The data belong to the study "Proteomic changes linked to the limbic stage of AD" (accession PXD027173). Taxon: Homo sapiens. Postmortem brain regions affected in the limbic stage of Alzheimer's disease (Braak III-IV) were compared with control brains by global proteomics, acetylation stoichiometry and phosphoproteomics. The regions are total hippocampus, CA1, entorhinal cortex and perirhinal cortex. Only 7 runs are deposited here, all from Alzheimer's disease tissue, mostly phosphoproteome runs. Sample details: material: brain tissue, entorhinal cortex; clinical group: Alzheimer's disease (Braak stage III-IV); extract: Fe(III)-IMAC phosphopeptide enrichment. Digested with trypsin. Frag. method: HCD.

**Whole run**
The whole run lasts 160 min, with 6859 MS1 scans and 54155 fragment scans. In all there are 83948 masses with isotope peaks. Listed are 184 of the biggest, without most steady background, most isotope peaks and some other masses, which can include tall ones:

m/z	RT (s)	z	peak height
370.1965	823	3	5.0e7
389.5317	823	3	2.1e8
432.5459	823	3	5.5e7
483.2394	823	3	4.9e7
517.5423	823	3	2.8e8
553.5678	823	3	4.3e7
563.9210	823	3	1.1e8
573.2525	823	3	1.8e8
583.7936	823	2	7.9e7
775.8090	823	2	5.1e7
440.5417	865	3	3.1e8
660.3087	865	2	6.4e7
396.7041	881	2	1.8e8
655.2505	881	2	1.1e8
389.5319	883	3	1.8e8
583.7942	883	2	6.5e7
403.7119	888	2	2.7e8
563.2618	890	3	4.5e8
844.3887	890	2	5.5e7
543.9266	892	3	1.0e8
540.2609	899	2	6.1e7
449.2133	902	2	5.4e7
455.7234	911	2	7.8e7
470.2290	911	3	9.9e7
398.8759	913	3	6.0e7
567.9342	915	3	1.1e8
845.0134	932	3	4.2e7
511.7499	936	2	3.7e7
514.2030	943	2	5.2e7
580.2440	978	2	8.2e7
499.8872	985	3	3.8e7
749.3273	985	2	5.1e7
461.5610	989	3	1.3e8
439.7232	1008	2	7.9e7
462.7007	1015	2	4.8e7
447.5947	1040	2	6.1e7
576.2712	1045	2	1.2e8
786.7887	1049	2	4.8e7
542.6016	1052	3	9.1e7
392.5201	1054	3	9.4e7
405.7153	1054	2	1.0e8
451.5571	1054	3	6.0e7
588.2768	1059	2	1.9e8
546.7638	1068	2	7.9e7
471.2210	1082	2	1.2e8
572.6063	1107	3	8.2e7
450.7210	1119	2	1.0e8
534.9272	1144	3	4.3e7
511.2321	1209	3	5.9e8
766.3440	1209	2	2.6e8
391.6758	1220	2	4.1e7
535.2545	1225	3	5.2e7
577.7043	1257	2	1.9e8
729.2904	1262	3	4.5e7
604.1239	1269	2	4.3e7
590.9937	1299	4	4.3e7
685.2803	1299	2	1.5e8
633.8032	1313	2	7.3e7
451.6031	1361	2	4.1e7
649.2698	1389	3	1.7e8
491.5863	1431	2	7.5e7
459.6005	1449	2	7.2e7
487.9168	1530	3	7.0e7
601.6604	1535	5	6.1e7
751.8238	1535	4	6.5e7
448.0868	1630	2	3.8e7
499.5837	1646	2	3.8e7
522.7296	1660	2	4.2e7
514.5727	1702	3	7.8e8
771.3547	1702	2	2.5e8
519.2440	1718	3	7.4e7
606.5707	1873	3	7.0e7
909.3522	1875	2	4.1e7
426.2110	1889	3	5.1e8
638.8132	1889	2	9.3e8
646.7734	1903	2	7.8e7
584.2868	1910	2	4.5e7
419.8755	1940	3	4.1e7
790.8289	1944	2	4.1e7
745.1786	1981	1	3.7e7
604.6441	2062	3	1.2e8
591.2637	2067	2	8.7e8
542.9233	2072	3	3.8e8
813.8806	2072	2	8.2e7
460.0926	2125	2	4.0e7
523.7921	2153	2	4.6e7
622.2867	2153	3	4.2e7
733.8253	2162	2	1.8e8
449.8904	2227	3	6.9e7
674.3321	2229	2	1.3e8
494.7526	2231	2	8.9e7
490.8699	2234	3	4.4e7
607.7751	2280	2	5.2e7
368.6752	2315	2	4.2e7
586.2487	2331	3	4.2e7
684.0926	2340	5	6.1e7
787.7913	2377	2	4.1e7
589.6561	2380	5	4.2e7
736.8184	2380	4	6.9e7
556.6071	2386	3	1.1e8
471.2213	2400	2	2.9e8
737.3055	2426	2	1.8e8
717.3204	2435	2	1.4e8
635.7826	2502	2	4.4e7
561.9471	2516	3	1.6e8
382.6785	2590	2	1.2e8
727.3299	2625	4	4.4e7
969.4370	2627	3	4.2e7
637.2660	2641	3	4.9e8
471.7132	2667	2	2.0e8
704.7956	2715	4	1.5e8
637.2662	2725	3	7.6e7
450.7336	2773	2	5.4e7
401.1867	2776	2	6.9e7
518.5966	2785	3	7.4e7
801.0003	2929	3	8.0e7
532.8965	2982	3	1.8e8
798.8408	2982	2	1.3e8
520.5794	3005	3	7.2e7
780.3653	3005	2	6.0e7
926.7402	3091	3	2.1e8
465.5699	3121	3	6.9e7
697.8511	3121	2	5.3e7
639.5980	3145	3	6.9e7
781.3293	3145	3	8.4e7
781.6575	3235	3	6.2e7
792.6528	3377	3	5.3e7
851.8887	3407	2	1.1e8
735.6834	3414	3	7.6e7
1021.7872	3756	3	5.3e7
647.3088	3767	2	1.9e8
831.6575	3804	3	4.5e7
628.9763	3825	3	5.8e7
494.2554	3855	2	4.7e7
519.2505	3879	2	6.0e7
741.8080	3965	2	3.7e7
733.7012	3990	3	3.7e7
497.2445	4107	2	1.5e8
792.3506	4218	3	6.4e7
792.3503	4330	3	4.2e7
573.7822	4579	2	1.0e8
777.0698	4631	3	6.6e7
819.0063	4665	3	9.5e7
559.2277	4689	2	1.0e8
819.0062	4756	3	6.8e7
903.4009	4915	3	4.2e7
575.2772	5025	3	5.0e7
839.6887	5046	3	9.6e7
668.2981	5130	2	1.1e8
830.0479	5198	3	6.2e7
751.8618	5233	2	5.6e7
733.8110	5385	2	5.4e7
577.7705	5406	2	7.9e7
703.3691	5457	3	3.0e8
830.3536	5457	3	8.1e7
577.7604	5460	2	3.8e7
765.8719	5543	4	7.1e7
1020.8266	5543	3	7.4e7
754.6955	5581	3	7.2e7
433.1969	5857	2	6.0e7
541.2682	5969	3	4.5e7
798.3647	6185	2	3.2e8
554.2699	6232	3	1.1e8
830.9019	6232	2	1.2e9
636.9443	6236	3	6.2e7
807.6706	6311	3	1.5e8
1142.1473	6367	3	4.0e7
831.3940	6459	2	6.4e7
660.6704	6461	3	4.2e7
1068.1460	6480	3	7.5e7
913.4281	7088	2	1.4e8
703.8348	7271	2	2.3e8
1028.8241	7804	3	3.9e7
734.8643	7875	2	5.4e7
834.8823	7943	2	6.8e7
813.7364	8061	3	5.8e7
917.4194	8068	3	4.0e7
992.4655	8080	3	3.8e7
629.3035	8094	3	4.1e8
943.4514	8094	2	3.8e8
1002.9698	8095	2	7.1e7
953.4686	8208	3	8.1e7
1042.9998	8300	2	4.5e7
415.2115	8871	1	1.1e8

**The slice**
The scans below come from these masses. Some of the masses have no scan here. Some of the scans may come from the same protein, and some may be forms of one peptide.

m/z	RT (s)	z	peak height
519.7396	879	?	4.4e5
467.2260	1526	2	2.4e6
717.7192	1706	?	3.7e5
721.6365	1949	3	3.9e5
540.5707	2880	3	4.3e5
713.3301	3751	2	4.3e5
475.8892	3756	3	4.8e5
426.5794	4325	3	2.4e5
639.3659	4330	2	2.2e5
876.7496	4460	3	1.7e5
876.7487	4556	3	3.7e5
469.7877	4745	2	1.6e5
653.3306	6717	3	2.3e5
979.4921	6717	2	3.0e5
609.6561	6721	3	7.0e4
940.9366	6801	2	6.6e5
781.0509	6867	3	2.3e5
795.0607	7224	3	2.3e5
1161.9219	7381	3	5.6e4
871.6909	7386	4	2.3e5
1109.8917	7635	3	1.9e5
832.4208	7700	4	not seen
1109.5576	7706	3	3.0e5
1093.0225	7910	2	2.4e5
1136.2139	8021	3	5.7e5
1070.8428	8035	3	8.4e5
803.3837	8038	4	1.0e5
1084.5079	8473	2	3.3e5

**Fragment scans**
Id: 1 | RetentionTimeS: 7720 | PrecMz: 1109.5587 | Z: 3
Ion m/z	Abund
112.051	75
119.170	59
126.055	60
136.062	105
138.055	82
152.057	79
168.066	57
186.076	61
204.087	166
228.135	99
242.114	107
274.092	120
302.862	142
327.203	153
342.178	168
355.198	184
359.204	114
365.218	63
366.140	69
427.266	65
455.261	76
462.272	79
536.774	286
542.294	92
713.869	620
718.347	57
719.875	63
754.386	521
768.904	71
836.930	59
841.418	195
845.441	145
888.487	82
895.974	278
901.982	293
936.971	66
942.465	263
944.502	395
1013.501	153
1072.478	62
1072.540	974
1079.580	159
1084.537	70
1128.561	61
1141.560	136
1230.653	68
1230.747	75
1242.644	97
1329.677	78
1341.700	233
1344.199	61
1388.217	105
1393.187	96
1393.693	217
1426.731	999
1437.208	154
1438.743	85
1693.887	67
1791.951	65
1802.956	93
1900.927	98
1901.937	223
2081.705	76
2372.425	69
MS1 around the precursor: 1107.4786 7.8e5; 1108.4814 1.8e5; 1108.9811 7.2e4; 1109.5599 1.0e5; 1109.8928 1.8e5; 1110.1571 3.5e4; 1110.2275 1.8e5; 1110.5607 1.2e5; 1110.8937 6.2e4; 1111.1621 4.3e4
Peak labels: y3 +PSR at 359.204, y7 at 718.347, y11 at 1072.540, y11^2+ at 536.774, y13 +GL at 1242.644, y14 +S at 1329.677, y15 +P at 1426.731, y15^2+ at 713.869, y18 +PGL at 1693.887, y19^2+ +P at 895.974, y29^2+ at 1393.187, b2 +LN at 228.135, b3 +N at 342.178, b4 +L at 455.261, b5 +S at 542.294, b9 at 944.502, b19 at 1900.927, y29-98^2+ at 1344.199, b14-98 at 1341.700, b15-98 at 1438.743, b15-98^2+ at 719.875, b18-98^2+ at 845.441, b19-98 at 1802.956, b19-98^2+ at 901.982, b19-17^2+ at 942.465, a4 at 427.266, PSG internal at 242.114, GLPS internal at 355.198, PPGL internal at 365.218, PPPGL internal at 462.272, y29^2+ isotope at 1393.693
Ranked matches:
1. LNNLSPAPHLASGS[Phospho]PPPGLPSGLPSGLQSGSPSR [60%]
2. LNNLSPAPHLAS[Phospho]GSPPPGLPSGLPSGLQSGSPSR [30%]
Positional isomers that this scan does not fully resolve.
Protein: SRC kinase signaling inhibitor 1 (SRCIN1, Q9C0H9)

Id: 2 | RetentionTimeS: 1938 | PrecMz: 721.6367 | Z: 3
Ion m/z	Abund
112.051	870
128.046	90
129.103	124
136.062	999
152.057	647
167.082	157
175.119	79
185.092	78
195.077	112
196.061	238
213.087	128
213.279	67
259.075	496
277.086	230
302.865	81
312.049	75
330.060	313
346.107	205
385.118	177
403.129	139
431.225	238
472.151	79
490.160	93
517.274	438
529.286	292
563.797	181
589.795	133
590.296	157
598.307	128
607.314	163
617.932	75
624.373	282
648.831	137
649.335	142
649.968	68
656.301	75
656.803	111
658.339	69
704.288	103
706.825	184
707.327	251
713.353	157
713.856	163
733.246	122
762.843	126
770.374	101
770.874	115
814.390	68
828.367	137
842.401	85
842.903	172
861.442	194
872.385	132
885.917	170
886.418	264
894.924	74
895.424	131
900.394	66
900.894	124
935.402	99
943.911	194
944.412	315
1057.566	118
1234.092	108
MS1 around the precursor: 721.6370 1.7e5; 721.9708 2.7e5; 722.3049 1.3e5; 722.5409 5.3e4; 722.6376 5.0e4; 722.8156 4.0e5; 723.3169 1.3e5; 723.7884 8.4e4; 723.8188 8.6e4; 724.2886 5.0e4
Peak labels: y1 +R at 175.119, y5 at 517.274, y8 +SEK at 861.442, y8^2+ at 431.225, y10 +PV at 1057.566, y10^2+ at 529.286, y12^2+ +SS[Phospho] at 656.301, y13^2+ +T at 706.825, y15^2+ +NE at 828.367, y17^2+ +GS at 900.394, y18^2+ +S at 943.911, b2 +EM[Oxidation] at 277.086, y11-98^2+ at 563.797, y12-98^2+ at 607.314, y18-98^2+ at 894.924, y18-17^2+ at 935.402, b2-64 at 213.087, b2-18 at 259.075, b3-18 at 346.107, b4-18 at 403.129, b5-18 at 490.160, b7-18 at 733.246, y12^2+ isotope at 656.803, y13^2+ isotope at 707.327, y18-98^2+ isotope at 895.424, y17^2+ isotope at 900.894, y18^2+ isotope at 944.412
Ranked matches:
1. EM[Oxidation]SGSNETSS[Phospho]PVSEKPSASR [95%]
Protein: SRC kinase signaling inhibitor 1 (SRCIN1, Q9C0H9)

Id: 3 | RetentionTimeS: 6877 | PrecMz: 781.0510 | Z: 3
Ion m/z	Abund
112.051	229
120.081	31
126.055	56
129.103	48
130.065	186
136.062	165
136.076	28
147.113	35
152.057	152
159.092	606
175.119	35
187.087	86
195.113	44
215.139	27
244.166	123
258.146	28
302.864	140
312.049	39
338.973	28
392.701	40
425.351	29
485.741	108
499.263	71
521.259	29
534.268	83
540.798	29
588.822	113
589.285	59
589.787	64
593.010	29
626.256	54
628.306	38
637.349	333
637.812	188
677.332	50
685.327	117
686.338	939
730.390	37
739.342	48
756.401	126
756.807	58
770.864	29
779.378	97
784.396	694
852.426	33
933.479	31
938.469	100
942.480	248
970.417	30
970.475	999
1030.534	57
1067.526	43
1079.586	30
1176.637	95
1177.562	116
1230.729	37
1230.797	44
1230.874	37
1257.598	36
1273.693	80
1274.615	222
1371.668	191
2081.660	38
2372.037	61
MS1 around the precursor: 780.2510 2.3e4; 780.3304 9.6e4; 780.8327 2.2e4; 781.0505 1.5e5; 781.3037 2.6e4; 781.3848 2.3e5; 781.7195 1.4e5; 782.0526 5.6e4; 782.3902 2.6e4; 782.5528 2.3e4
Peak labels: y1 +K at 147.113, y2 +P at 244.166, y5 +SQS[Phospho] at 626.256, y6 +L at 739.342, y7 +L at 852.426, y10 +PNN at 1177.562, y10^2+ at 589.285, y11 +P at 1274.615, y11^2+ at 637.812, y12 +P at 1371.668, y12^2+ at 686.338, y13^2+ +W at 779.378, b4 at 499.263, b5 +E at 628.306, b6 +G at 685.327, b7 +V at 784.396, b7^2+ at 392.701, b8 +W at 970.475, b8^2+ at 485.741, b9 +P at 1067.526, b9^2+ at 534.268, y1-18 at 129.103, y10-98 at 1079.586, y11-98 at 1176.637, y11-17 at 1257.598, y11-98^2+ at 588.822, y12-98 at 1273.693, y12-98^2+ at 637.349, y12-18^2+ at 677.332, y13-98^2+ at 730.390, y13-17^2+ at 770.864, a7 at 756.401, a8 at 942.480, PP internal at 195.113, imm. W at 159.092, y10^2+ isotope at 589.787
Ranked matches:
1. RQVDEGVWPPPNNLLSQS[Phospho]PK [75%]
2. RQVDEGVWPPPNNLLS[Phospho]QSPK [20%]
Positional isomers that this scan does not fully resolve.
Protein: SRC kinase signaling inhibitor 1 (SRCIN1, Q9C0H9)

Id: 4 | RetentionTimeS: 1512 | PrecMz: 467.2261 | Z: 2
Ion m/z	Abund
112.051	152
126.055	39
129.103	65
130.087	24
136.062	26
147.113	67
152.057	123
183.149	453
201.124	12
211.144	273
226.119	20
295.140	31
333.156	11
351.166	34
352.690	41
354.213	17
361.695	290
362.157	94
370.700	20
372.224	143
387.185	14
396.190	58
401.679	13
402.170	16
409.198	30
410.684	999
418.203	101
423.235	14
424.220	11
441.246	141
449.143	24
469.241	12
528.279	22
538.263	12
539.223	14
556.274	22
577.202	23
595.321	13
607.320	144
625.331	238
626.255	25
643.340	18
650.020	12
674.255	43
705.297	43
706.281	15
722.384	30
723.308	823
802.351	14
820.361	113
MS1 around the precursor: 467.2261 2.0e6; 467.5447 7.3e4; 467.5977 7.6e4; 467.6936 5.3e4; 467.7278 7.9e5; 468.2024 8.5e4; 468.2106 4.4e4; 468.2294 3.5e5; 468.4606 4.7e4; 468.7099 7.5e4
Peak labels: y1 +K at 147.113, y3 +PQ at 372.224, y4 +S[Phospho] at 539.223, y5 +S at 626.255, y6 +P at 723.308, y6^2+ at 362.157, y7 +P at 820.361, y7^2+ at 410.684, b2 +LP at 211.144, y1-18 at 129.103, y1-17 at 130.087, y3-18 at 354.213, y4-98 at 441.246, y5-98 at 528.279, y6-98 at 625.331, y6-18 at 705.297, y6-17 at 706.281, y7-98 at 722.384, y7-18 at 802.351, y7-98^2+ at 361.695, y7-18^2+ at 401.679, y7-17^2+ at 402.170, a2 at 183.149, PQ internal at 226.119, PPSS[Phospho] internal at 449.143, PSS[Phospho]PQ internal at 577.202, PPSS[Phospho]PQ internal at 674.255
Ranked matches:
1. LPPSS[Phospho]PQK [99%]
Protein: SRC kinase signaling inhibitor 1 (SRCIN1, Q9C0H9)

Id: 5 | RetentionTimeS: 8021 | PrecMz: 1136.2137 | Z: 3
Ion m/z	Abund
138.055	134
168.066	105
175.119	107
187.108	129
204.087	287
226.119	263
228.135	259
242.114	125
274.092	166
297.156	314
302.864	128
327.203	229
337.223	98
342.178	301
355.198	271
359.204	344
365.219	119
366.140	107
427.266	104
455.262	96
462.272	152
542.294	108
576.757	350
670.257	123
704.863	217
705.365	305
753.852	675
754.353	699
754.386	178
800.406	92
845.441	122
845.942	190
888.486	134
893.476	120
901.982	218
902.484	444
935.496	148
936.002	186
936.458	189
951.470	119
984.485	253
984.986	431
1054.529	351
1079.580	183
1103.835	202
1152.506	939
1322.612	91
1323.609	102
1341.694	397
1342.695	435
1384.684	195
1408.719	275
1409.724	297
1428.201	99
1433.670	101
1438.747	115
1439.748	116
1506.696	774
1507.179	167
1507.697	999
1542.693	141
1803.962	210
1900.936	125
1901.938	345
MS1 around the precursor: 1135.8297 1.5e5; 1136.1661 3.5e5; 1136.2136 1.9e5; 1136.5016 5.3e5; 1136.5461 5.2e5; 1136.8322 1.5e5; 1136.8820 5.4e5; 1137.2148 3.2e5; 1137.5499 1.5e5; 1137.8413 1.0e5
Peak labels: y1 +R at 175.119, y3 +PS at 359.204, y6 +SGS[Phospho] at 670.257, y11 at 1152.506, y11^2+ at 576.757, y13 +GL at 1322.612, y15 +PS at 1506.696, y15^2+ at 753.852, y20^2+ at 984.485, b2 +LN at 228.135, b3 +N at 342.178, b4 +L at 455.262, b5 +S at 542.294, b19 at 1900.936, y11-98 at 1054.529, y15-98 at 1408.719, y15-98^2+ at 704.863, y20-98^2+ at 935.496, b14-98 at 1341.694, b15-98 at 1438.747, b18-98^2+ at 845.441, b19-98^2+ at 901.982, a4 at 427.266, GSP internal at 242.114, GLPS internal at 355.198, PPGL internal at 365.219, PPPGL internal at 462.272, y15-98^2+ isotope at 705.365, y15^2+ isotope at 754.353, b18-98^2+ isotope at 845.942, b19-98^2+ isotope at 902.484, y20-98^2+ isotope at 936.002, y20^2+ isotope at 984.986, y13 isotope at 1323.609, b14-98 isotope at 1342.695, y15-98 isotope at 1409.724, b15-98 isotope at 1439.748, y15 isotope at 1507.697
Ranked matches:
1. LNNLSPAPHLAS[Phospho]GSPPPGLPSGLPSGLQSGS[Phospho]PSR [20%]
2. LNNLSPAPHLAS[Phospho]GSPPPGLPSGLPSGLQS[Phospho]GSPSR [20%]
3. LNNLSPAPHLASGS[Phospho]PPPGLPSGLPSGLQSGS[Phospho]PSR [15%]
4. LNNLSPAPHLASGS[Phospho]PPPGLPSGLPSGLQS[Phospho]GSPSR [15%]
Positional isomers that this scan does not fully resolve.
Protein: SRC kinase signaling inhibitor 1 (SRCIN1, Q9C0H9), if the peptide is right

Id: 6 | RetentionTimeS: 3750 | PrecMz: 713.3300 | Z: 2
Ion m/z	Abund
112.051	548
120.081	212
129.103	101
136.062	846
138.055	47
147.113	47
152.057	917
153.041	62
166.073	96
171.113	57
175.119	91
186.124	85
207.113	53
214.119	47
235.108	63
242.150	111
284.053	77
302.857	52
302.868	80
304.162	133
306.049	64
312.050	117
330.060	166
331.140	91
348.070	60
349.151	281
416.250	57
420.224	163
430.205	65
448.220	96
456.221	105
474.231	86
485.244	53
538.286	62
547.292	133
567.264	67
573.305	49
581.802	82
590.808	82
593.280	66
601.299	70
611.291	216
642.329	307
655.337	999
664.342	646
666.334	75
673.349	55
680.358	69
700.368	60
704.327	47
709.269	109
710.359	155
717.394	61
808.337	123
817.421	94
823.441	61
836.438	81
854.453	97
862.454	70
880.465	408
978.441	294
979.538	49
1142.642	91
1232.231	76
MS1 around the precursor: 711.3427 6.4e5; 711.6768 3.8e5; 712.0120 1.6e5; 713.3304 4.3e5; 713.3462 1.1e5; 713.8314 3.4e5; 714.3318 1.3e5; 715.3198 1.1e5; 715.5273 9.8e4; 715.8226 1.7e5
Peak labels: y1 +R at 175.119, y2 +E at 304.162, y5 +HTS[Phospho] at 709.269, y6 +V at 808.337, y8 +GL at 978.441, b2 +FS at 235.108, b3 +N at 349.151, b4 +V at 448.220, b7 +GLV at 717.394, b8 +H at 854.453, y4-98 at 474.231, y5-98 at 611.291, y6-98 at 710.359, y7-98 at 823.441, y8-98 at 880.465, y9-98 at 979.538, y10-98^2+ at 547.292, y11-98^2+ at 590.808, b3-18 at 331.140, b4-18 at 430.205, b6-17 at 601.299, b7-17 at 700.368, b8-18 at 836.438, a2 at 207.113, a4 at 420.224, precursor-98^2+ at 664.342, precursor-18^2+ at 704.327, imm. F at 120.081
Ranked matches:
1. FSNVGLVHTS[Phospho]ER [85%]
2. FSNVGLVHT[Phospho]SER [15%]
Positional isomers that this scan does not fully resolve.
Protein: SRC kinase signaling inhibitor 1 (SRCIN1, Q9C0H9)

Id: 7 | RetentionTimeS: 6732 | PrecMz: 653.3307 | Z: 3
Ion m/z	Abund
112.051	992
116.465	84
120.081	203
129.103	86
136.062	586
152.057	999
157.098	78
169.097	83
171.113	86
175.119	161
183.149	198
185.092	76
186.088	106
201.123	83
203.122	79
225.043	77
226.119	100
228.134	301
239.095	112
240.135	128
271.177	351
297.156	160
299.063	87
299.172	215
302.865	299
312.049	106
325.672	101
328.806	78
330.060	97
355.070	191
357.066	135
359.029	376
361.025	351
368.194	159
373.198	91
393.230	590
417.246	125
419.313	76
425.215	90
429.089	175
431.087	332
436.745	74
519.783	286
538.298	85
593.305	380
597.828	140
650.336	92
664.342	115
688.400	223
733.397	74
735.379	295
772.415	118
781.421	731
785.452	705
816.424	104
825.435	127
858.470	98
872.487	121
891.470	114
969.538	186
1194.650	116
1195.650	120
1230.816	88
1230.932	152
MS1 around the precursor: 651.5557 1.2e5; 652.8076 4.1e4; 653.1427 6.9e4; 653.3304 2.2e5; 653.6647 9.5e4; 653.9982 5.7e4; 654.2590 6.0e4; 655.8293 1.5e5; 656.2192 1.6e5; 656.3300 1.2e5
Peak labels: y1 +R at 175.119, y3 +LE at 417.246, y6 +SAI at 688.400, y7 +P at 785.452, y7^2+ at 393.230, y8 +S at 872.487, y8^2+ at 436.745, y9 +P at 969.538, b2 +LG at 171.113, b3 +G at 228.134, b4 +A at 299.172, b7 +PAA at 538.298, y10-98^2+ at 519.783, y12-98 at 1194.650, y12-98^2+ at 597.828, y16-98^2+ at 781.421, b11-98 at 891.470, a4 at 271.177, GGA internal at 186.088, GAP internal at 226.119, APA internal at 240.135, GAPA internal at 297.156, PAAQ internal at 368.194, PAAQG internal at 425.215, y12-98 isotope at 1195.650
Ranked matches:
1. LGGAPAAQGVS[Phospho]PSPSAILER [99%]
Protein: SRC kinase signaling inhibitor 1 (SRCIN1, Q9C0H9)

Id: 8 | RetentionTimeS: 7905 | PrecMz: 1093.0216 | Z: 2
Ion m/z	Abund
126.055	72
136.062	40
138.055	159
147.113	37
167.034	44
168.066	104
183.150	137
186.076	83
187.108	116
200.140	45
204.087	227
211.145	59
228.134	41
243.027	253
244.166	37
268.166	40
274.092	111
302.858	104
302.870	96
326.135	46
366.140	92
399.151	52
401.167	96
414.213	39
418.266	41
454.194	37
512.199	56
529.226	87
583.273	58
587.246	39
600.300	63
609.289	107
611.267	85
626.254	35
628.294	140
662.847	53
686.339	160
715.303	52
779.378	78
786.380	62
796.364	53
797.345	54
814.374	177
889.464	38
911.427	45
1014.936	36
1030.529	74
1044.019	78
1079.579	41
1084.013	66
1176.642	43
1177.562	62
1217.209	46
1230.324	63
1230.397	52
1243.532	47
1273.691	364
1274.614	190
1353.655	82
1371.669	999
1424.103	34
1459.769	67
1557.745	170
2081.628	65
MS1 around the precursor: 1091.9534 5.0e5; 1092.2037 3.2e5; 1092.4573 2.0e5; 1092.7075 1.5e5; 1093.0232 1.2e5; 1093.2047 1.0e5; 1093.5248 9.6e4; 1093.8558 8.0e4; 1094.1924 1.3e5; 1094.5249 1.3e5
Peak labels: y1 +K at 147.113, y2 +P at 244.166, y5 +SQS[Phospho] at 626.254, y10 at 1177.562, y11 +P at 1274.614, y12 +P at 1371.669, y12^2+ at 686.339, y13 +W at 1557.745, y13^2+ at 779.378, b2 +QV at 228.134, b5 +DEG at 529.226, b6 +V at 628.294, b7 +W at 814.374, b8 +P at 911.427, y10-98 at 1079.579, y11-98 at 1176.642, y12-98 at 1273.691, y12-18 at 1353.655, y13-98 at 1459.769, b3-17 at 326.135, b4-18 at 454.194, b5-17 at 512.199, b6-17 at 611.267, b7-18 at 796.364, b7-17 at 797.345, a2 at 200.140, a6 at 600.300, a7 at 786.380, precursor-18^2+ at 1084.013, VDEG internal at 401.167
Ranked matches:
1. QVDEGVWPPPNNLLSQS[Phospho]PK [65%]
2. QVDEGVWPPPNNLLS[Phospho]QSPK [30%]
Positional isomers that this scan does not fully resolve.
Protein: SRC kinase signaling inhibitor 1 (SRCIN1, Q9C0H9)

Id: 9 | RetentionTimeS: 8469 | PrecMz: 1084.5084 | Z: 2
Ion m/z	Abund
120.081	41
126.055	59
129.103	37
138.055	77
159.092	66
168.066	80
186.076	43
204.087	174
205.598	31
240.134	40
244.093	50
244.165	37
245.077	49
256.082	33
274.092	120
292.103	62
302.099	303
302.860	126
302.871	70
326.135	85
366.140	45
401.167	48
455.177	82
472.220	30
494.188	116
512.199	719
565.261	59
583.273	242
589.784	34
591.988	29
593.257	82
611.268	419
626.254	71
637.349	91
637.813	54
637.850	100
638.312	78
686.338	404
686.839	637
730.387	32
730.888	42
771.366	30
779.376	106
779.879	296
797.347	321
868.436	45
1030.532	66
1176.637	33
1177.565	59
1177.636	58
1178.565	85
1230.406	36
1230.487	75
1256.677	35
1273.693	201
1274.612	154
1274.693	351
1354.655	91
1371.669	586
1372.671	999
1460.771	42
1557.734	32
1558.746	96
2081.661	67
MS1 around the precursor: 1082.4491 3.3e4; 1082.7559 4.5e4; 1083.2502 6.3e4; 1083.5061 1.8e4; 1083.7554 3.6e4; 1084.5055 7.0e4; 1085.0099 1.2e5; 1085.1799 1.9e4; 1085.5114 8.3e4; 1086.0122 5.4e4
Peak labels: y2 +PK at 244.165, y5 +SQS[Phospho] at 626.254, y10 at 1177.565, y11 +P at 1274.612, y11^2+ at 637.813, y12 +P at 1371.669, y12^2+ at 686.338, y13 +W at 1557.734, y13^2+ at 779.376, b3 +[Gln->pyro-Glu]-QVD at 326.135, b4 +E at 455.177, b5 +G at 512.199, b6 +V at 611.268, b7 +W at 797.347, y1-18 at 129.103, y11-98 at 1176.637, y12-98 at 1273.693, y12-98^2+ at 637.349, y13-98^2+ at 730.387, b5-18 at 494.188, b6-18 at 593.257, a6 at 583.273, DE internal at 245.077, DEG internal at 302.099, VDEG internal at 401.167, EGVW internal at 472.220, imm. W at 159.092, y12-98^2+ isotope at 637.850, y11^2+ isotope at 638.312, y12^2+ isotope at 686.839, y13-98^2+ isotope at 730.888, y10 isotope at 1178.565
Ranked matches:
1. [Gln->pyro-Glu]-QVDEGVWPPPNNLLSQS[Phospho]PK [75%]
2. [Gln->pyro-Glu]-QVDEGVWPPPNNLLS[Phospho]QSPK [25%]
Positional isomers that this scan does not fully resolve.
Protein: SRC kinase signaling inhibitor 1 (SRCIN1, Q9C0H9)

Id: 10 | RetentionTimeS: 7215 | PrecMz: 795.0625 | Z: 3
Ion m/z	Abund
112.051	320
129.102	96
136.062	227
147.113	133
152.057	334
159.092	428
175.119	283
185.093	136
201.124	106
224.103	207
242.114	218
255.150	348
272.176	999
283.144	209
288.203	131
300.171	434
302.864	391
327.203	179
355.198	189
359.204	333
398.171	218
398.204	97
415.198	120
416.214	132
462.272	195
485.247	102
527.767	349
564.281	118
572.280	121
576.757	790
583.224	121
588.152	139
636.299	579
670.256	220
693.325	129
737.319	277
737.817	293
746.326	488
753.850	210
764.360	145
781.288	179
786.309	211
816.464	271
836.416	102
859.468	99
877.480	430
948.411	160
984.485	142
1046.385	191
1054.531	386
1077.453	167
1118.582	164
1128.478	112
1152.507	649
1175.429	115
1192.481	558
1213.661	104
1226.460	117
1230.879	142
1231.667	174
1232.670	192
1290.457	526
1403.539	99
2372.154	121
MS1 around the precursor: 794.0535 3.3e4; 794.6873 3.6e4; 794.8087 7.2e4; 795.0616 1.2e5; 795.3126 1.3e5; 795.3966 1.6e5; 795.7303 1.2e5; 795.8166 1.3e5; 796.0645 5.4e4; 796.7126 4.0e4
Peak labels: y1 +R at 175.119, y3 +PS at 359.204, y5 +GS[Phospho] at 583.224, y6 +S at 670.256, y11 at 1152.507, y11^2+ at 576.757, y15^2+ at 753.850, y20^2+ at 984.485, b5 at 416.214, b10 at 877.480, b13 +PSG at 1118.582, b14 +L at 1231.667, y5-98 at 485.247, y6-98 at 572.280, y7-17 at 781.288, y11-98 at 1054.531, y11-98^2+ at 527.767, b5-18 at 398.204, b10-18 at 859.468, b14-18 at 1213.661, GSP-18 internal at 224.103, GSP internal at 242.114, GLPS internal at 355.198, PPPGL internal at 462.272, b14 isotope at 1232.670
Ranked matches:
1. LASGSPPPGLPSGLPSGLQSGS[Phospho]PSR [90%]
Protein: SRC kinase signaling inhibitor 1 (SRCIN1, Q9C0H9)

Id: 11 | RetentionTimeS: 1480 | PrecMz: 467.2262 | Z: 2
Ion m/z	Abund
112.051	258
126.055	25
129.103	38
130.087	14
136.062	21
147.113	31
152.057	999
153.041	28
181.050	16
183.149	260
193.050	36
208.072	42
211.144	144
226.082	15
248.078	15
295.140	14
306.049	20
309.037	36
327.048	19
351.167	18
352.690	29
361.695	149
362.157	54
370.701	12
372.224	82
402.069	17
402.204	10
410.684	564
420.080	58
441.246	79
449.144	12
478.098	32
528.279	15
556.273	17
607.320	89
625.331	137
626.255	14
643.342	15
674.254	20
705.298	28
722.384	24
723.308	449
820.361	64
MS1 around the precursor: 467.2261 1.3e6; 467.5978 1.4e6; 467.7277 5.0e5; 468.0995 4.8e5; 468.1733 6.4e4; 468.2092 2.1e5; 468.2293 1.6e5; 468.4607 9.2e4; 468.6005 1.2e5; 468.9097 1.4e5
The same precursor as scan 4. Recurring here: that scan's b2, y1, y3, y5, y6, y6^2+, y7 and y7^2+.
Peak labels: y1 +K at 147.113, y3 +PQ at 372.224, y5 +SS[Phospho] at 626.255, y6 +P at 723.308, y6^2+ at 362.157, y7 +P at 820.361, y7^2+ at 410.684, b2 +LP at 211.144, y1-18 at 129.103, y1-17 at 130.087, y4-98 at 441.246, y5-98 at 528.279, y6-98 at 625.331, y6-18 at 705.298, y7-98 at 722.384, y7-98^2+ at 361.695, a2 at 183.149, PPSS[Phospho] internal at 449.144, PPSS[Phospho]PQ internal at 674.254
Ranked matches:
1. LPPSS[Phospho]PQK [95%]
Protein: SRC kinase signaling inhibitor 1 (SRCIN1, Q9C0H9)

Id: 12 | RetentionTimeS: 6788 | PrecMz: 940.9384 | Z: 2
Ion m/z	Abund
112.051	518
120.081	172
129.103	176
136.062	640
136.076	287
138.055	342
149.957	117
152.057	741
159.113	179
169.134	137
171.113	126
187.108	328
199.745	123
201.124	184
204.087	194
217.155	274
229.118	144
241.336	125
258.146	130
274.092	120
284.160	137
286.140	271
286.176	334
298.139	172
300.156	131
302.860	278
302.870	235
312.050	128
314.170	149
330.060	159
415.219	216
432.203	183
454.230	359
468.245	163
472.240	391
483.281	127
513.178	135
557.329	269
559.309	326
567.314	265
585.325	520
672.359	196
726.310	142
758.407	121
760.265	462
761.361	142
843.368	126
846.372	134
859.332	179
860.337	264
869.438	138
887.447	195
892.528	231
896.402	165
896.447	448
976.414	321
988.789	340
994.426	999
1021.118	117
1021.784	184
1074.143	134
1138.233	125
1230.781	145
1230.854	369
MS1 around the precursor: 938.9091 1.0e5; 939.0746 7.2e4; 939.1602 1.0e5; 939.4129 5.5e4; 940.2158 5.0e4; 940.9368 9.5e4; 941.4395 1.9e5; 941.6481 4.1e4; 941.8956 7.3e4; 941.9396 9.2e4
Peak labels: y2 +VV at 217.155, y6 at 559.309, y7 +S[Phospho] at 726.310, y10 +PGN at 994.426, b2 +SV at 187.108, b3 +V at 286.176, b4 +E at 415.219, b5 +G at 472.240, b6 +I at 585.325, b7 +S at 672.359, b9 +SQ at 887.447, y10-98 at 896.447, y10-18 at 976.414, b5-18 at 454.230, b6-18 at 567.314, b9-18 at 869.438, a2 at 159.113, a6 at 557.329, GIS internal at 258.146, VEG internal at 286.140, EGI internal at 300.156
Ranked matches:
1. SVVEGISSQPGNS[Phospho]PSGTVV [98%]
Protein: Dystrophia myotonica WD repeat-containing protein (DMWD, Q09019)

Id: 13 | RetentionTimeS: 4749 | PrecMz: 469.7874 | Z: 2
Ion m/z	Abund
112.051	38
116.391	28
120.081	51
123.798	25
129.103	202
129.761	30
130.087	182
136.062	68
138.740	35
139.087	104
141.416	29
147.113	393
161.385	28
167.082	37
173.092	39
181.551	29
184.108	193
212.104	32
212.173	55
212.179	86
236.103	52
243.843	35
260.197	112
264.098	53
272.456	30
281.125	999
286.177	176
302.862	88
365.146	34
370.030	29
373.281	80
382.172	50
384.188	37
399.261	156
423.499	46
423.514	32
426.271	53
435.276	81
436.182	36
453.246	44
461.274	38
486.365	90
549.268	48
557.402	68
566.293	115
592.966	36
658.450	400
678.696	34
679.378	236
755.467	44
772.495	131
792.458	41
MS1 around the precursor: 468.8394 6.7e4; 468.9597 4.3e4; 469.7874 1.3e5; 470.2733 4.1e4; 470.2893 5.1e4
Peak labels: y1 +K at 147.113, y2 +I at 260.197, y3 +L at 373.281, y4 +I at 486.365, y5 +A at 557.402, y6 +T at 658.450, y7 +N at 772.495, y8^2+ +P at 435.276, b2 +S[Dehydrated]P at 167.082, b3 +N at 281.125, b4 +T at 382.172, b6 +AI at 566.293, b7 +L at 679.378, b8 +I at 792.458, y1-18 at 129.103, y1-17 at 130.087, y7-17 at 755.467, y8-18^2+ at 426.271, b3-17 at 264.098, b4-17 at 365.146, b5-17 at 436.182, b6-17 at 549.268, a2 at 139.087, precursor-17^2+ at 461.274, TA internal at 173.092, PN-28 internal at 184.108, PN internal at 212.104, TAI internal at 286.177, PNTA internal at 384.188, TAIL internal at 399.261
Ranked matches:
1. S[Dehydrated]PNTAILIK [90%]
Protein: SRC kinase signaling inhibitor 1 (SRCIN1, Q9C0H9)

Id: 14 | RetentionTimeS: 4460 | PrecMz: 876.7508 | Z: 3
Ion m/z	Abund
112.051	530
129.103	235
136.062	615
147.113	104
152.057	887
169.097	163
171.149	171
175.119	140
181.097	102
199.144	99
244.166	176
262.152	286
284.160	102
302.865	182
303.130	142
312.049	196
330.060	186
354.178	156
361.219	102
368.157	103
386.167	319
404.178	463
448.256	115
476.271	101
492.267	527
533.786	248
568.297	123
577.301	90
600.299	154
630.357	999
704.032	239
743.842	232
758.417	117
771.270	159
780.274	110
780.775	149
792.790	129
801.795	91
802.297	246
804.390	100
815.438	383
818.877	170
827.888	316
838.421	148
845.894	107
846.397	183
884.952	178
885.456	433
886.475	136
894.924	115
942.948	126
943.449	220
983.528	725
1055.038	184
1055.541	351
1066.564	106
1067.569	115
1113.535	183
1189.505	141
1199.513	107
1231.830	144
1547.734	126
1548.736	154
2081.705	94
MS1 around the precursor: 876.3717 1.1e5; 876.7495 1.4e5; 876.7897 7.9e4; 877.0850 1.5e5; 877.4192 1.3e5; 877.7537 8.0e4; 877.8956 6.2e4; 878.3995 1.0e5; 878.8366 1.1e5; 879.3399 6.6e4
Peak labels: y1 +R at 175.119, y2 +S at 262.152, y3 +V at 361.219, y6 +PTA at 630.357, y7 +Q at 758.417, y8 +G at 815.438, y9 +A at 886.475, y10 +P at 983.528, y10^2+ at 492.267, y17^2+ at 845.894, y19^2+ +PP at 942.948, b4 at 303.130, b5 +T at 404.178, b7 +PV at 600.299, y11-98 at 1066.564, y11-98^2+ at 533.786, y12-98^2+ at 577.301, b5-18 at 386.167, b18-98 at 1547.734, PVS internal at 284.160, PAGQ internal at 354.178, y17^2+ isotope at 846.397, y19^2+ isotope at 943.449, y11-98 isotope at 1067.569, b18-98 isotope at 1548.736
Ranked matches:
1. SSGATPVSGPPPPSASST[Phospho]PAGQPTAVSR [90%]
Protein: SRC kinase signaling inhibitor 1 (SRCIN1, Q9C0H9)

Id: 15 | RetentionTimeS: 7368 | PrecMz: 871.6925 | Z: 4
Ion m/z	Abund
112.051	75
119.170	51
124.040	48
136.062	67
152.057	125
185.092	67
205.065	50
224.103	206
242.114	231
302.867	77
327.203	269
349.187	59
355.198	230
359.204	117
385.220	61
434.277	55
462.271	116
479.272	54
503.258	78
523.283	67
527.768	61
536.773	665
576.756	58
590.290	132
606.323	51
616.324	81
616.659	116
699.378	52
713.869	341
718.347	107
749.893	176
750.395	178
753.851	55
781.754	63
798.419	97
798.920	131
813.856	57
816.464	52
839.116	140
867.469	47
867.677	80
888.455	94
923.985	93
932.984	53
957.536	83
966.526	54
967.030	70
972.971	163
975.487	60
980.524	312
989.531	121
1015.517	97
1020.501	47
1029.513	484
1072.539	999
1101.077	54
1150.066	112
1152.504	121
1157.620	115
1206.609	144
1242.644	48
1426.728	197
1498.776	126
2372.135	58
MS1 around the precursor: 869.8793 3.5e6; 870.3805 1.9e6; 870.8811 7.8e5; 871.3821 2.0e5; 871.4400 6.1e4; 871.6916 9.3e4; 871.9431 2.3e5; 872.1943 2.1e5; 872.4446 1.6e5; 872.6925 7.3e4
Peak labels: y3 +PSR at 359.204, y5 +GS at 503.258, y6 +S at 590.290, y7 +Q at 718.347, y9 +GL at 888.455, y10 +S at 975.487, y11 +P at 1072.539, y11^2+ at 536.773, y13 +GL at 1242.644, y15 +PS at 1426.728, y15^2+ at 713.869, y17^2+ +GL at 798.920, b3 +RLN[Deamidated] at 385.220, b6 +NLS at 699.378, b8 +PA at 867.469, b19^2+ at 972.971, b20^2+ +L at 1029.513, b23^2+ +PSG at 1150.066, b24^2+ +L at 1206.609, y11-18^2+ at 527.768, b15-98 at 1498.776, b15-98^2+ at 749.893, b16-98^2+ at 798.419, b19-98^2+ at 923.985, b20-98^2+ at 980.524, b20-18^2+ at 1020.501, b23-98^2+ at 1101.077, b24-98^2+ at 1157.620, SP internal at 185.092, GSP-18 internal at 224.103, GSP internal at 242.114, PPPG internal at 349.187, GLPS internal at 355.198, PPPGL internal at 462.271, b15-98^2+ isotope at 750.395
Ranked matches:
1. RLN[Deamidated]NLSPAPHLAS[Phospho]GSPPPGLPSGLPSGLQSGSPSR [85%]
Protein: SRC kinase signaling inhibitor 1 (SRCIN1, Q9C0H9)

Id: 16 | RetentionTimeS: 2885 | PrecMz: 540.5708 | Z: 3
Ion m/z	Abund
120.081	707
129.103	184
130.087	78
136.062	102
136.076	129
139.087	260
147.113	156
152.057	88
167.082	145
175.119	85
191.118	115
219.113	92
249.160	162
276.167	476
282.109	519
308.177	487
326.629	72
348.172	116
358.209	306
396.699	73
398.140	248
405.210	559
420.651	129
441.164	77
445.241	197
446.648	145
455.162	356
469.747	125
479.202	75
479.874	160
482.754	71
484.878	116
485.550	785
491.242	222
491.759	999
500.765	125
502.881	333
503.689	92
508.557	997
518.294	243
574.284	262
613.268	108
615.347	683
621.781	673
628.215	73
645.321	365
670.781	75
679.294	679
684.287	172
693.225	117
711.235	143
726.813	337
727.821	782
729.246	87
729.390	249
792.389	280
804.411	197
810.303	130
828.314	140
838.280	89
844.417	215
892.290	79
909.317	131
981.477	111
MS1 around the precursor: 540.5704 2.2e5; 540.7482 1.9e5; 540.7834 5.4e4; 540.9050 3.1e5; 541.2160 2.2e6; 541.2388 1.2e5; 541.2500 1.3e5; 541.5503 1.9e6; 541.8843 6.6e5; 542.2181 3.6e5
Peak labels: y1 +K at 147.113, y4 +PGG at 358.209, y5 +S at 445.241, y6 +E at 574.284, y7 +A at 645.321, y8 +F at 792.389, y8^2+ at 396.699, b7 at 729.246, b8 +V at 828.314, y1-18 at 129.103, y1-17 at 130.087, b7-18 at 711.235, b8-18 at 810.303, imm. F at 120.081
Ranked matches:
1. KDSGS[Phospho]SSVFAESPGGK [45%]
2. KDS[Phospho]GSSSVFAESPGGK [30%]
3. KDSGSS[Phospho]SVFAESPGGK [10%]
Positional isomers that this scan does not fully resolve.
Protein: SRC kinase signaling inhibitor 1 (SRCIN1, Q9C0H9)

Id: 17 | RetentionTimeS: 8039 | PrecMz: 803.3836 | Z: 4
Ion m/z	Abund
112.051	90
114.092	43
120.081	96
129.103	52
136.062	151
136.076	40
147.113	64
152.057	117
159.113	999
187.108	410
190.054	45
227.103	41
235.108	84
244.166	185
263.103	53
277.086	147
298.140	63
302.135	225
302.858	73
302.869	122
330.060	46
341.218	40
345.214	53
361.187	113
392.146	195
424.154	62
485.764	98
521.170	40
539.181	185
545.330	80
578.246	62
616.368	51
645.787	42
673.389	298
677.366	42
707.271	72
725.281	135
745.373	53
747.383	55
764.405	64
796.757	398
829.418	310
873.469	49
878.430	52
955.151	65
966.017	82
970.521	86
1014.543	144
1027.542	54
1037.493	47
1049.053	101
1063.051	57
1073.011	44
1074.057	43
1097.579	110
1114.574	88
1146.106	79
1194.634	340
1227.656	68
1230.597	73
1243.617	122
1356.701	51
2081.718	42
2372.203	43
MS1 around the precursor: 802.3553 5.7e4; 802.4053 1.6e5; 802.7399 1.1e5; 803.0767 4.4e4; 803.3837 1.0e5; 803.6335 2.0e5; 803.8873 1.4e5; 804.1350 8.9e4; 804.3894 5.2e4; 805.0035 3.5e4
Peak labels: y1 +K at 147.113, y2 +P at 244.166, y3 +T at 345.214, y5 +SL at 545.330, y6 +A at 616.368, y7 +G at 673.389, y9 +AE at 873.469, y10 +P at 970.521, y10^2+ at 485.764, y11 +G at 1027.542, y12 +S at 1114.574, y13 +L at 1227.656, y14 +E at 1356.701, y15^2+ +H at 747.383, y19^2+ at 966.017, y20^2+ +P at 1014.543, y24^2+ at 1243.617, y24^3+ at 829.418, y25^3+ +M[Oxidation] at 878.430, b2 +SV at 187.108, b3 +D at 302.135, b5 +FE at 578.246, b6 +M[Oxidation] at 725.281, y1-18 at 129.103, y21-98^2+ at 1049.053, y22-98^2+ at 1097.579, y23-98^2+ at 1146.106, y24-98^2+ at 1194.634, b6-18 at 707.271, a2 at 159.113, DF-28 internal at 235.108, DF internal at 263.103, EM[Oxidation] internal at 277.086, PAE internal at 298.140, LNL internal at 341.218, DFE internal at 392.146, FEM[Oxidation] internal at 424.154, DFEM[Oxidation] internal at 539.181, imm. F at 120.081
Ranked matches:
1. SVDFEM[Oxidation]PPPS[Phospho]PPLNLHELSGPAEGASLTPK [99%]
Protein: SRC kinase signaling inhibitor 1 (SRCIN1, Q9C0H9)

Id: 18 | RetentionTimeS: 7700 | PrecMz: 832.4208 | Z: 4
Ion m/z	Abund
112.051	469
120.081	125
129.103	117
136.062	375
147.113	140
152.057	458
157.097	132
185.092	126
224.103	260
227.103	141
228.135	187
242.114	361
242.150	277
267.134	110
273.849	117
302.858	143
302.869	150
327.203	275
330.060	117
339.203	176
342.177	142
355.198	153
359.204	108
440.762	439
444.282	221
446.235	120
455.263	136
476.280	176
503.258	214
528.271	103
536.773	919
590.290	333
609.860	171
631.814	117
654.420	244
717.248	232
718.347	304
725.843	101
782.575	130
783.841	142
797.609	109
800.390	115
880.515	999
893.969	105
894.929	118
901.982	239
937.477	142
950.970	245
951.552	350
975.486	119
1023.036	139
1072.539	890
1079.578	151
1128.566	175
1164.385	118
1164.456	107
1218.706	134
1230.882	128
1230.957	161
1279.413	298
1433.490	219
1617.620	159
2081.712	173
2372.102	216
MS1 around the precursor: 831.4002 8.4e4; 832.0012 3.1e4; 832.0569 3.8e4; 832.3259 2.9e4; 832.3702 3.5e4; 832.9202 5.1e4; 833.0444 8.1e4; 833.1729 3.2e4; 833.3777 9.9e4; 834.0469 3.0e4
Peak labels: y3 +PSR at 359.204, y4 +S at 446.235, y5 +G at 503.258, y6 +S at 590.290, y7 +Q at 718.347, y10 +SGL at 975.486, y11 +P at 1072.539, y11^2+ at 536.773, b2 +LN at 228.135, b3 +N at 342.177, b4 +L at 455.263, b19^2+ at 950.970, b19-98^2+ at 901.982, GSP-18 internal at 224.103, GSP internal at 242.114, GLPS internal at 355.198
Ranked matches:
1. LNNLS[Phospho]PAPHLASGSPPPGLPSGLPSGLQSGSPSR [45%]
2. LNNLSPAPHLASGS[Phospho]PPPGLPSGLPSGLQSGSPSR [35%]
3. LNNLSPAPHLAS[Phospho]GSPPPGLPSGLPSGLQSGSPSR [10%]
Positional isomers that this scan does not fully resolve.
Protein: SRC kinase signaling inhibitor 1 (SRCIN1, Q9C0H9)

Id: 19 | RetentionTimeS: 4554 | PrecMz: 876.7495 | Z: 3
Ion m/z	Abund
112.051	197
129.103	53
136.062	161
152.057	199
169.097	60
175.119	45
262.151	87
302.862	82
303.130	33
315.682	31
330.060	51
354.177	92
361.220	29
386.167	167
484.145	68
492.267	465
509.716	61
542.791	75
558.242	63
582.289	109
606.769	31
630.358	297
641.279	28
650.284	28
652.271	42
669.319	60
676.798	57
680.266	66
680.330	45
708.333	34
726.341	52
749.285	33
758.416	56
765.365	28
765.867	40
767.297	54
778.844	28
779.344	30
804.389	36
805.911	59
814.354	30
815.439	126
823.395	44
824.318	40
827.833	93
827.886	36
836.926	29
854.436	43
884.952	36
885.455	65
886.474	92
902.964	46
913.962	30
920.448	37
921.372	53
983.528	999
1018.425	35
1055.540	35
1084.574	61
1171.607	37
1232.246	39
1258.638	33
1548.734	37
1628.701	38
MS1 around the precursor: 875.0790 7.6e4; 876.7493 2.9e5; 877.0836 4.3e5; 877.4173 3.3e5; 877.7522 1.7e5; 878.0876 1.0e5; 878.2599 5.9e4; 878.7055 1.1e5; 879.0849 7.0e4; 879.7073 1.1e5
Same precursor as scan 14, but 2 min later. A modification may sit on another residue here, which would move the fragments between the two sites. Shared peaks include that scan's y2, y3, y6, y7, y8, y9, y10 and y10^2+.
Peak labels: y1 +R at 175.119, y2 +S at 262.151, y3 +V at 361.220, y6 +PTA at 630.358, y6^2+ at 315.682, y7 +Q at 758.416, y8 +G at 815.439, y9 +A at 886.474, y10 +P at 983.528, y10^2+ at 492.267, y11 +T at 1084.574, y11^2+ at 542.791, y12 +S at 1171.607, y13 +S at 1258.638, y17^2+ at 805.911, y18^2+ +P at 854.436, y19^2+ +P at 902.964, b4 at 303.130, b5 +T[Phospho] at 484.145, b7 +PV at 680.266, b8 +S at 767.297, b9 +G at 824.318, b10 +P at 921.372, b11 +P at 1018.425, b5-98 at 386.167, b7-98 at 582.289, b8-98 at 669.319, b8-18 at 749.285, b9-98 at 726.341, b10-98 at 823.395, b11-98 at 920.448, a7 at 652.271, PA internal at 169.097, PAGQ internal at 354.177
Ranked matches:
1. SSGAT[Phospho]PVSGPPPPSASSTPAGQPTAVSR [90%]
2. S[Phospho]SGATPVSGPPPPSASSTPAGQPTAVSR [5%]
Positional isomers that this scan does not fully resolve.
Protein: SRC kinase signaling inhibitor 1 (SRCIN1, Q9C0H9)

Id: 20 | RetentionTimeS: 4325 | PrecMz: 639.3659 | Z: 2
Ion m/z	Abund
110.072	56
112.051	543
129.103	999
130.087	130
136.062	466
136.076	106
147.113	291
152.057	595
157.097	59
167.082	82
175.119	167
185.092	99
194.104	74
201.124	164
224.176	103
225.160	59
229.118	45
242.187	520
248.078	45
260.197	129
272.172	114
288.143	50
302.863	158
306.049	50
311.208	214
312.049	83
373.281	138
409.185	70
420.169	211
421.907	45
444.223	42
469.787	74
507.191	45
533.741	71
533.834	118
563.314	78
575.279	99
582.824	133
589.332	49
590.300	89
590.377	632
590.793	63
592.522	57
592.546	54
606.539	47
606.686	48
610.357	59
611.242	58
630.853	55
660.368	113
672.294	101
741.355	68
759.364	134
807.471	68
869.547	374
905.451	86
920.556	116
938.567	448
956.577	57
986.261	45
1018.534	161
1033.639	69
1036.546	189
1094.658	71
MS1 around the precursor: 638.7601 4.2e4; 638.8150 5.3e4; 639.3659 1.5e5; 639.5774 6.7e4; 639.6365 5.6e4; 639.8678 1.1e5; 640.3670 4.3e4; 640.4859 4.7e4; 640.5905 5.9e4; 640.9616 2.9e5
Against scan 13, the neutral mass is about 339.16 Da heavier. Shared peaks include that scan's y1, y2 and y3. Moved by the same mass: scan 13's b6 to 905.451 (b8 here), b7 to 1018.534 (b9 here).
Peak labels: y1 +K at 147.113, y2 +I at 260.197, y3 +L at 373.281, y8 at 869.547, y9 +S[Phospho] at 1036.546, y10^2+ +K at 582.824, b2 +LK at 242.187, b3 +S[Phospho] at 409.185, b8 at 905.451, b9 +L at 1018.534, y1-18 at 129.103, y1-17 at 130.087, y9-98 at 938.567, y9-98^2+ at 469.787, y10-98^2+ at 533.834, b2-18 at 224.176, b2-17 at 225.160, b3-98 at 311.208, b8-98 at 807.471, b8-18^2+ at 444.223, b9-98 at 920.556, b10-98 at 1033.639, precursor-98^2+ at 590.377, precursor-17^2+ at 630.853, PNTAIL internal at 610.357
Ranked matches:
1. LKS[Phospho]PNTAILIK [99%]
Protein: SRC kinase signaling inhibitor 1 (SRCIN1, Q9C0H9)

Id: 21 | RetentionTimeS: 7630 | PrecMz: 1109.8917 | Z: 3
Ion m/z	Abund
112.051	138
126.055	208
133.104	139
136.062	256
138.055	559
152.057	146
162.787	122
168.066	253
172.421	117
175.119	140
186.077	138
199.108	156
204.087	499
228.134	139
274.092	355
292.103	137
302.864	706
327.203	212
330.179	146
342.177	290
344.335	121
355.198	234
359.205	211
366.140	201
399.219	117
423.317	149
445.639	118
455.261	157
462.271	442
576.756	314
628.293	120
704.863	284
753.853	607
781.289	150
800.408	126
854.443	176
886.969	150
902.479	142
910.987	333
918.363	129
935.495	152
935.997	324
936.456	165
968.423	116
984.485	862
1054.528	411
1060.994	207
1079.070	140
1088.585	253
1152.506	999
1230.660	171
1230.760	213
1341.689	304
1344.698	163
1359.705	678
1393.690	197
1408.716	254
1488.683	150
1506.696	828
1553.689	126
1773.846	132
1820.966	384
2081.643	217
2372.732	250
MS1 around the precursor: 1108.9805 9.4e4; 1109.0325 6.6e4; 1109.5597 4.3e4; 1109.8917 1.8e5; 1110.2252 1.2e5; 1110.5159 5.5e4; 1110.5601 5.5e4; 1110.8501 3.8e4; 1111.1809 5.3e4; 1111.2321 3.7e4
Peak labels: y1 +R at 175.119, y3 +PS at 359.205, y9 at 968.423, y11 +PS at 1152.506, y11^2+ at 576.756, y15 at 1506.696, y15^2+ at 753.853, y18 +PGL at 1773.846, y20^2+ +PP at 984.485, b2 +LN at 228.134, b3 +N at 342.177, b4 +L at 455.261, b14 at 1359.705, b18^2+ at 854.443, b19 +L at 1820.966, b19^2+ at 910.987, y7-17 at 781.289, y11-98 at 1054.528, y15-98 at 1408.716, y15-18 at 1488.683, y15-98^2+ at 704.863, y19-98^2+ at 886.969, y20-98^2+ at 935.495, b14-18 at 1341.689, b19-17^2+ at 902.479, b23-18^2+ at 1079.070, GLPS internal at 355.198, PPPGL internal at 462.271, y20-98^2+ isotope at 935.997
Ranked matches:
1. LNNLSPAPHLASGSPPPGLPSGLPSGLQSGS[Phospho]PSR as its M+1 isotope [55%]
2. LNNLSPAPHLASGSPPPGLPSGLPSGLQS[Phospho]GSPSR as its M+1 isotope [35%]
Positional isomers that this scan does not fully resolve.
Protein: SRC kinase signaling inhibitor 1 (SRCIN1, Q9C0H9)

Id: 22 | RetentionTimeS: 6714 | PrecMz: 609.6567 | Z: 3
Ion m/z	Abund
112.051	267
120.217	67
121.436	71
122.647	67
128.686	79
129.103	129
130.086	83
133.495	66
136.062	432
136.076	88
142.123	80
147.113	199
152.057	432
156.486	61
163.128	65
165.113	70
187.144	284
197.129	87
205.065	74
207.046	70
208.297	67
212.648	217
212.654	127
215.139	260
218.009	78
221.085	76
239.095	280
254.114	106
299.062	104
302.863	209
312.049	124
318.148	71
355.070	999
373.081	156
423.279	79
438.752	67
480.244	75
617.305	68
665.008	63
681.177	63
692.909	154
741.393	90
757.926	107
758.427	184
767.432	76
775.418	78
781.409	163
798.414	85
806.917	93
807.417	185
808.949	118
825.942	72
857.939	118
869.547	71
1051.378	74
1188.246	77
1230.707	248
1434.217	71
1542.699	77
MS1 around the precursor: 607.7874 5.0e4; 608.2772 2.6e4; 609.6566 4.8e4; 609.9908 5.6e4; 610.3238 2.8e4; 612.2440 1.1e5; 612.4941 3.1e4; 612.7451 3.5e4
Peak labels: y1 +K at 147.113, y3^2+ +LI at 187.144, y8 at 869.547, y13^2+ at 741.393, y14^2+ +M at 806.917, b2 +LT at 215.139, y1-18 at 129.103, y1-17 at 130.086, y14-98^2+ at 757.926, b2-18 at 197.129, y14-98^2+ isotope at 758.427
Ranked matches:
1. LTMGM[Oxidation]LKS[Phospho]PNTAILIK [85%]
2. LTM[Oxidation]GMLKS[Phospho]PNTAILIK [5%]
Positional isomers that this scan does not fully resolve.
Protein: SRC kinase signaling inhibitor 1 (SRCIN1, Q9C0H9)

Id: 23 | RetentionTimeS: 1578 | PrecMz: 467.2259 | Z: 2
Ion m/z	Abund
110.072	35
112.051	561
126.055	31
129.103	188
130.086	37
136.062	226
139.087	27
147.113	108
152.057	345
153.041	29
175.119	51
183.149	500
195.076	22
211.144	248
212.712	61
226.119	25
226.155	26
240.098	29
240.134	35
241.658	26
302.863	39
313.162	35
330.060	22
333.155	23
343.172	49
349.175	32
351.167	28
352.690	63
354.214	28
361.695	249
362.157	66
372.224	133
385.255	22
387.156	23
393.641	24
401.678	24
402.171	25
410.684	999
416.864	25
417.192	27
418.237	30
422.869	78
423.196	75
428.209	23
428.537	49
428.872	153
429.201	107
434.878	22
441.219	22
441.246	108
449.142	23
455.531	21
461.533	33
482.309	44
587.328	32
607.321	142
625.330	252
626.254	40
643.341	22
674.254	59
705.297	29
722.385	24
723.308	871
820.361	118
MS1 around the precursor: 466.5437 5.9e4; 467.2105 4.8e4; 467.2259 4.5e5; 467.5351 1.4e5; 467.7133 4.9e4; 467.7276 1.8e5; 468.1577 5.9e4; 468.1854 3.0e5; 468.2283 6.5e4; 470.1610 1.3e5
Same precursor as scan 4. The peaks in common include that scan's b2, y1, y3, y5, y6, y6^2+, y7 and y7^2+.
Peak labels: y1 +K at 147.113, y3 +PQ at 372.224, y5 +SS[Phospho] at 626.254, y6 +P at 723.308, y6^2+ at 362.157, y7 +P at 820.361, y7^2+ at 410.684, b2 +LP at 211.144, y1-18 at 129.103, y1-17 at 130.086, y3-18 at 354.214, y4-98 at 441.246, y6-98 at 625.330, y6-18 at 705.297, y7-98 at 722.385, y7-98^2+ at 361.695, y7-18^2+ at 401.678, y7-17^2+ at 402.171, a2 at 183.149, precursor-98^2+ at 418.237, PQ internal at 226.119, PPSS[Phospho] internal at 449.142, PPSS[Phospho]PQ internal at 674.254
Ranked matches:
1. LPPSS[Phospho]PQK [95%]
Protein: SRC kinase signaling inhibitor 1 (SRCIN1, Q9C0H9)

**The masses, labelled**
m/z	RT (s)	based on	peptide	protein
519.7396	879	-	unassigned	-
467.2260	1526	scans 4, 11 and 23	LPPSS[Phospho]PQK	SRCIN1
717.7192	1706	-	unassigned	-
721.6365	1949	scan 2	EM[Oxidation]SGSNETSS[Phospho]PVSEKPSASR	SRCIN1
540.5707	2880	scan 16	KDSGS[Phospho]SSVFAESPGGK (site uncertain)	SRCIN1
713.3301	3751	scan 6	FSNVGLVHTS[Phospho]ER (site uncertain)	SRCIN1
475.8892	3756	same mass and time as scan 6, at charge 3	FSNVGLVHTS[Phospho]ER (site uncertain)	SRCIN1
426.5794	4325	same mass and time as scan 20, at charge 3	LKS[Phospho]PNTAILIK	SRCIN1
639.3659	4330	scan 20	LKS[Phospho]PNTAILIK	SRCIN1
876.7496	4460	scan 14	SSGATPVSGPPPPSASST[Phospho]PAGQPTAVSR	SRCIN1
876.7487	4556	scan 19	SSGAT[Phospho]PVSGPPPPSASSTPAGQPTAVSR (site uncertain)	SRCIN1
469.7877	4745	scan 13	S[Dehydrated]PNTAILIK	SRCIN1
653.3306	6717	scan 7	LGGAPAAQGVS[Phospho]PSPSAILER	SRCIN1
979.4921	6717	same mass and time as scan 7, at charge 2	LGGAPAAQGVS[Phospho]PSPSAILER	SRCIN1
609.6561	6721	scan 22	LTMGM[Oxidation]LKS[Phospho]PNTAILIK (site uncertain)	SRCIN1
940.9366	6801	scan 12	SVVEGISSQPGNS[Phospho]PSGTVV	DMWD
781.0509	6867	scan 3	RQVDEGVWPPPNNLLSQS[Phospho]PK (site uncertain)	SRCIN1
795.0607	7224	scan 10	LASGSPPPGLPSGLPSGLQSGS[Phospho]PSR	SRCIN1
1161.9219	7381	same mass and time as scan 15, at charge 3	RLN[Deamidated]NLSPAPHLAS[Phospho]GSPPPGLPSGLPSGLQSGSPSR	SRCIN1
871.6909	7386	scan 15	RLN[Deamidated]NLSPAPHLAS[Phospho]GSPPPGLPSGLPSGLQSGSPSR	SRCIN1
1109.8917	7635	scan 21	LNNLSPAPHLASGSPPPGLPSGLPSGLQSGS[Phospho]PSR as its M+1 isotope (site uncertain)	SRCIN1
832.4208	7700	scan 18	LNNLS[Phospho]PAPHLASGSPPPGLPSGLPSGLQSGSPSR (site uncertain)	SRCIN1
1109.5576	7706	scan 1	LNNLSPAPHLASGS[Phospho]PPPGLPSGLPSGLQSGSPSR (site uncertain)	SRCIN1
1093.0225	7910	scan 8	QVDEGVWPPPNNLLSQS[Phospho]PK (site uncertain)	SRCIN1
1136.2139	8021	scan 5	LNNLSPAPHLAS[Phospho]GSPPPGLPSGLPSGLQSGS[Phospho]PSR (only a guess)	SRCIN1, if the peptide is right
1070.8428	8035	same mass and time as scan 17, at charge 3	SVDFEM[Oxidation]PPPS[Phospho]PPLNLHELSGPAEGASLTPK	SRCIN1
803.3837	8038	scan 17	SVDFEM[Oxidation]PPPS[Phospho]PPLNLHELSGPAEGASLTPK	SRCIN1
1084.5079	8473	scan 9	[Gln->pyro-Glu]-QVDEGVWPPPNNLLSQS[Phospho]PK (site uncertain)	SRCIN1

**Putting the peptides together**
- Scans 1, 2, 3, 4, 6, 7, 8, 9, 10, 11, 13, 14, 15, 16, 17, 18, 19, 20, 21, 22 and 23: 15 peptides of SRC kinase signaling inhibitor 1 (SRCIN1, Q9C0H9). These scans cover residues 44-55, 218-233, 293-327, 352-371, 470-477, 511-526, 620-647, 827-846, 857-886 and 1146-1165 of its 1183 residues. Scan 5 may belong here too.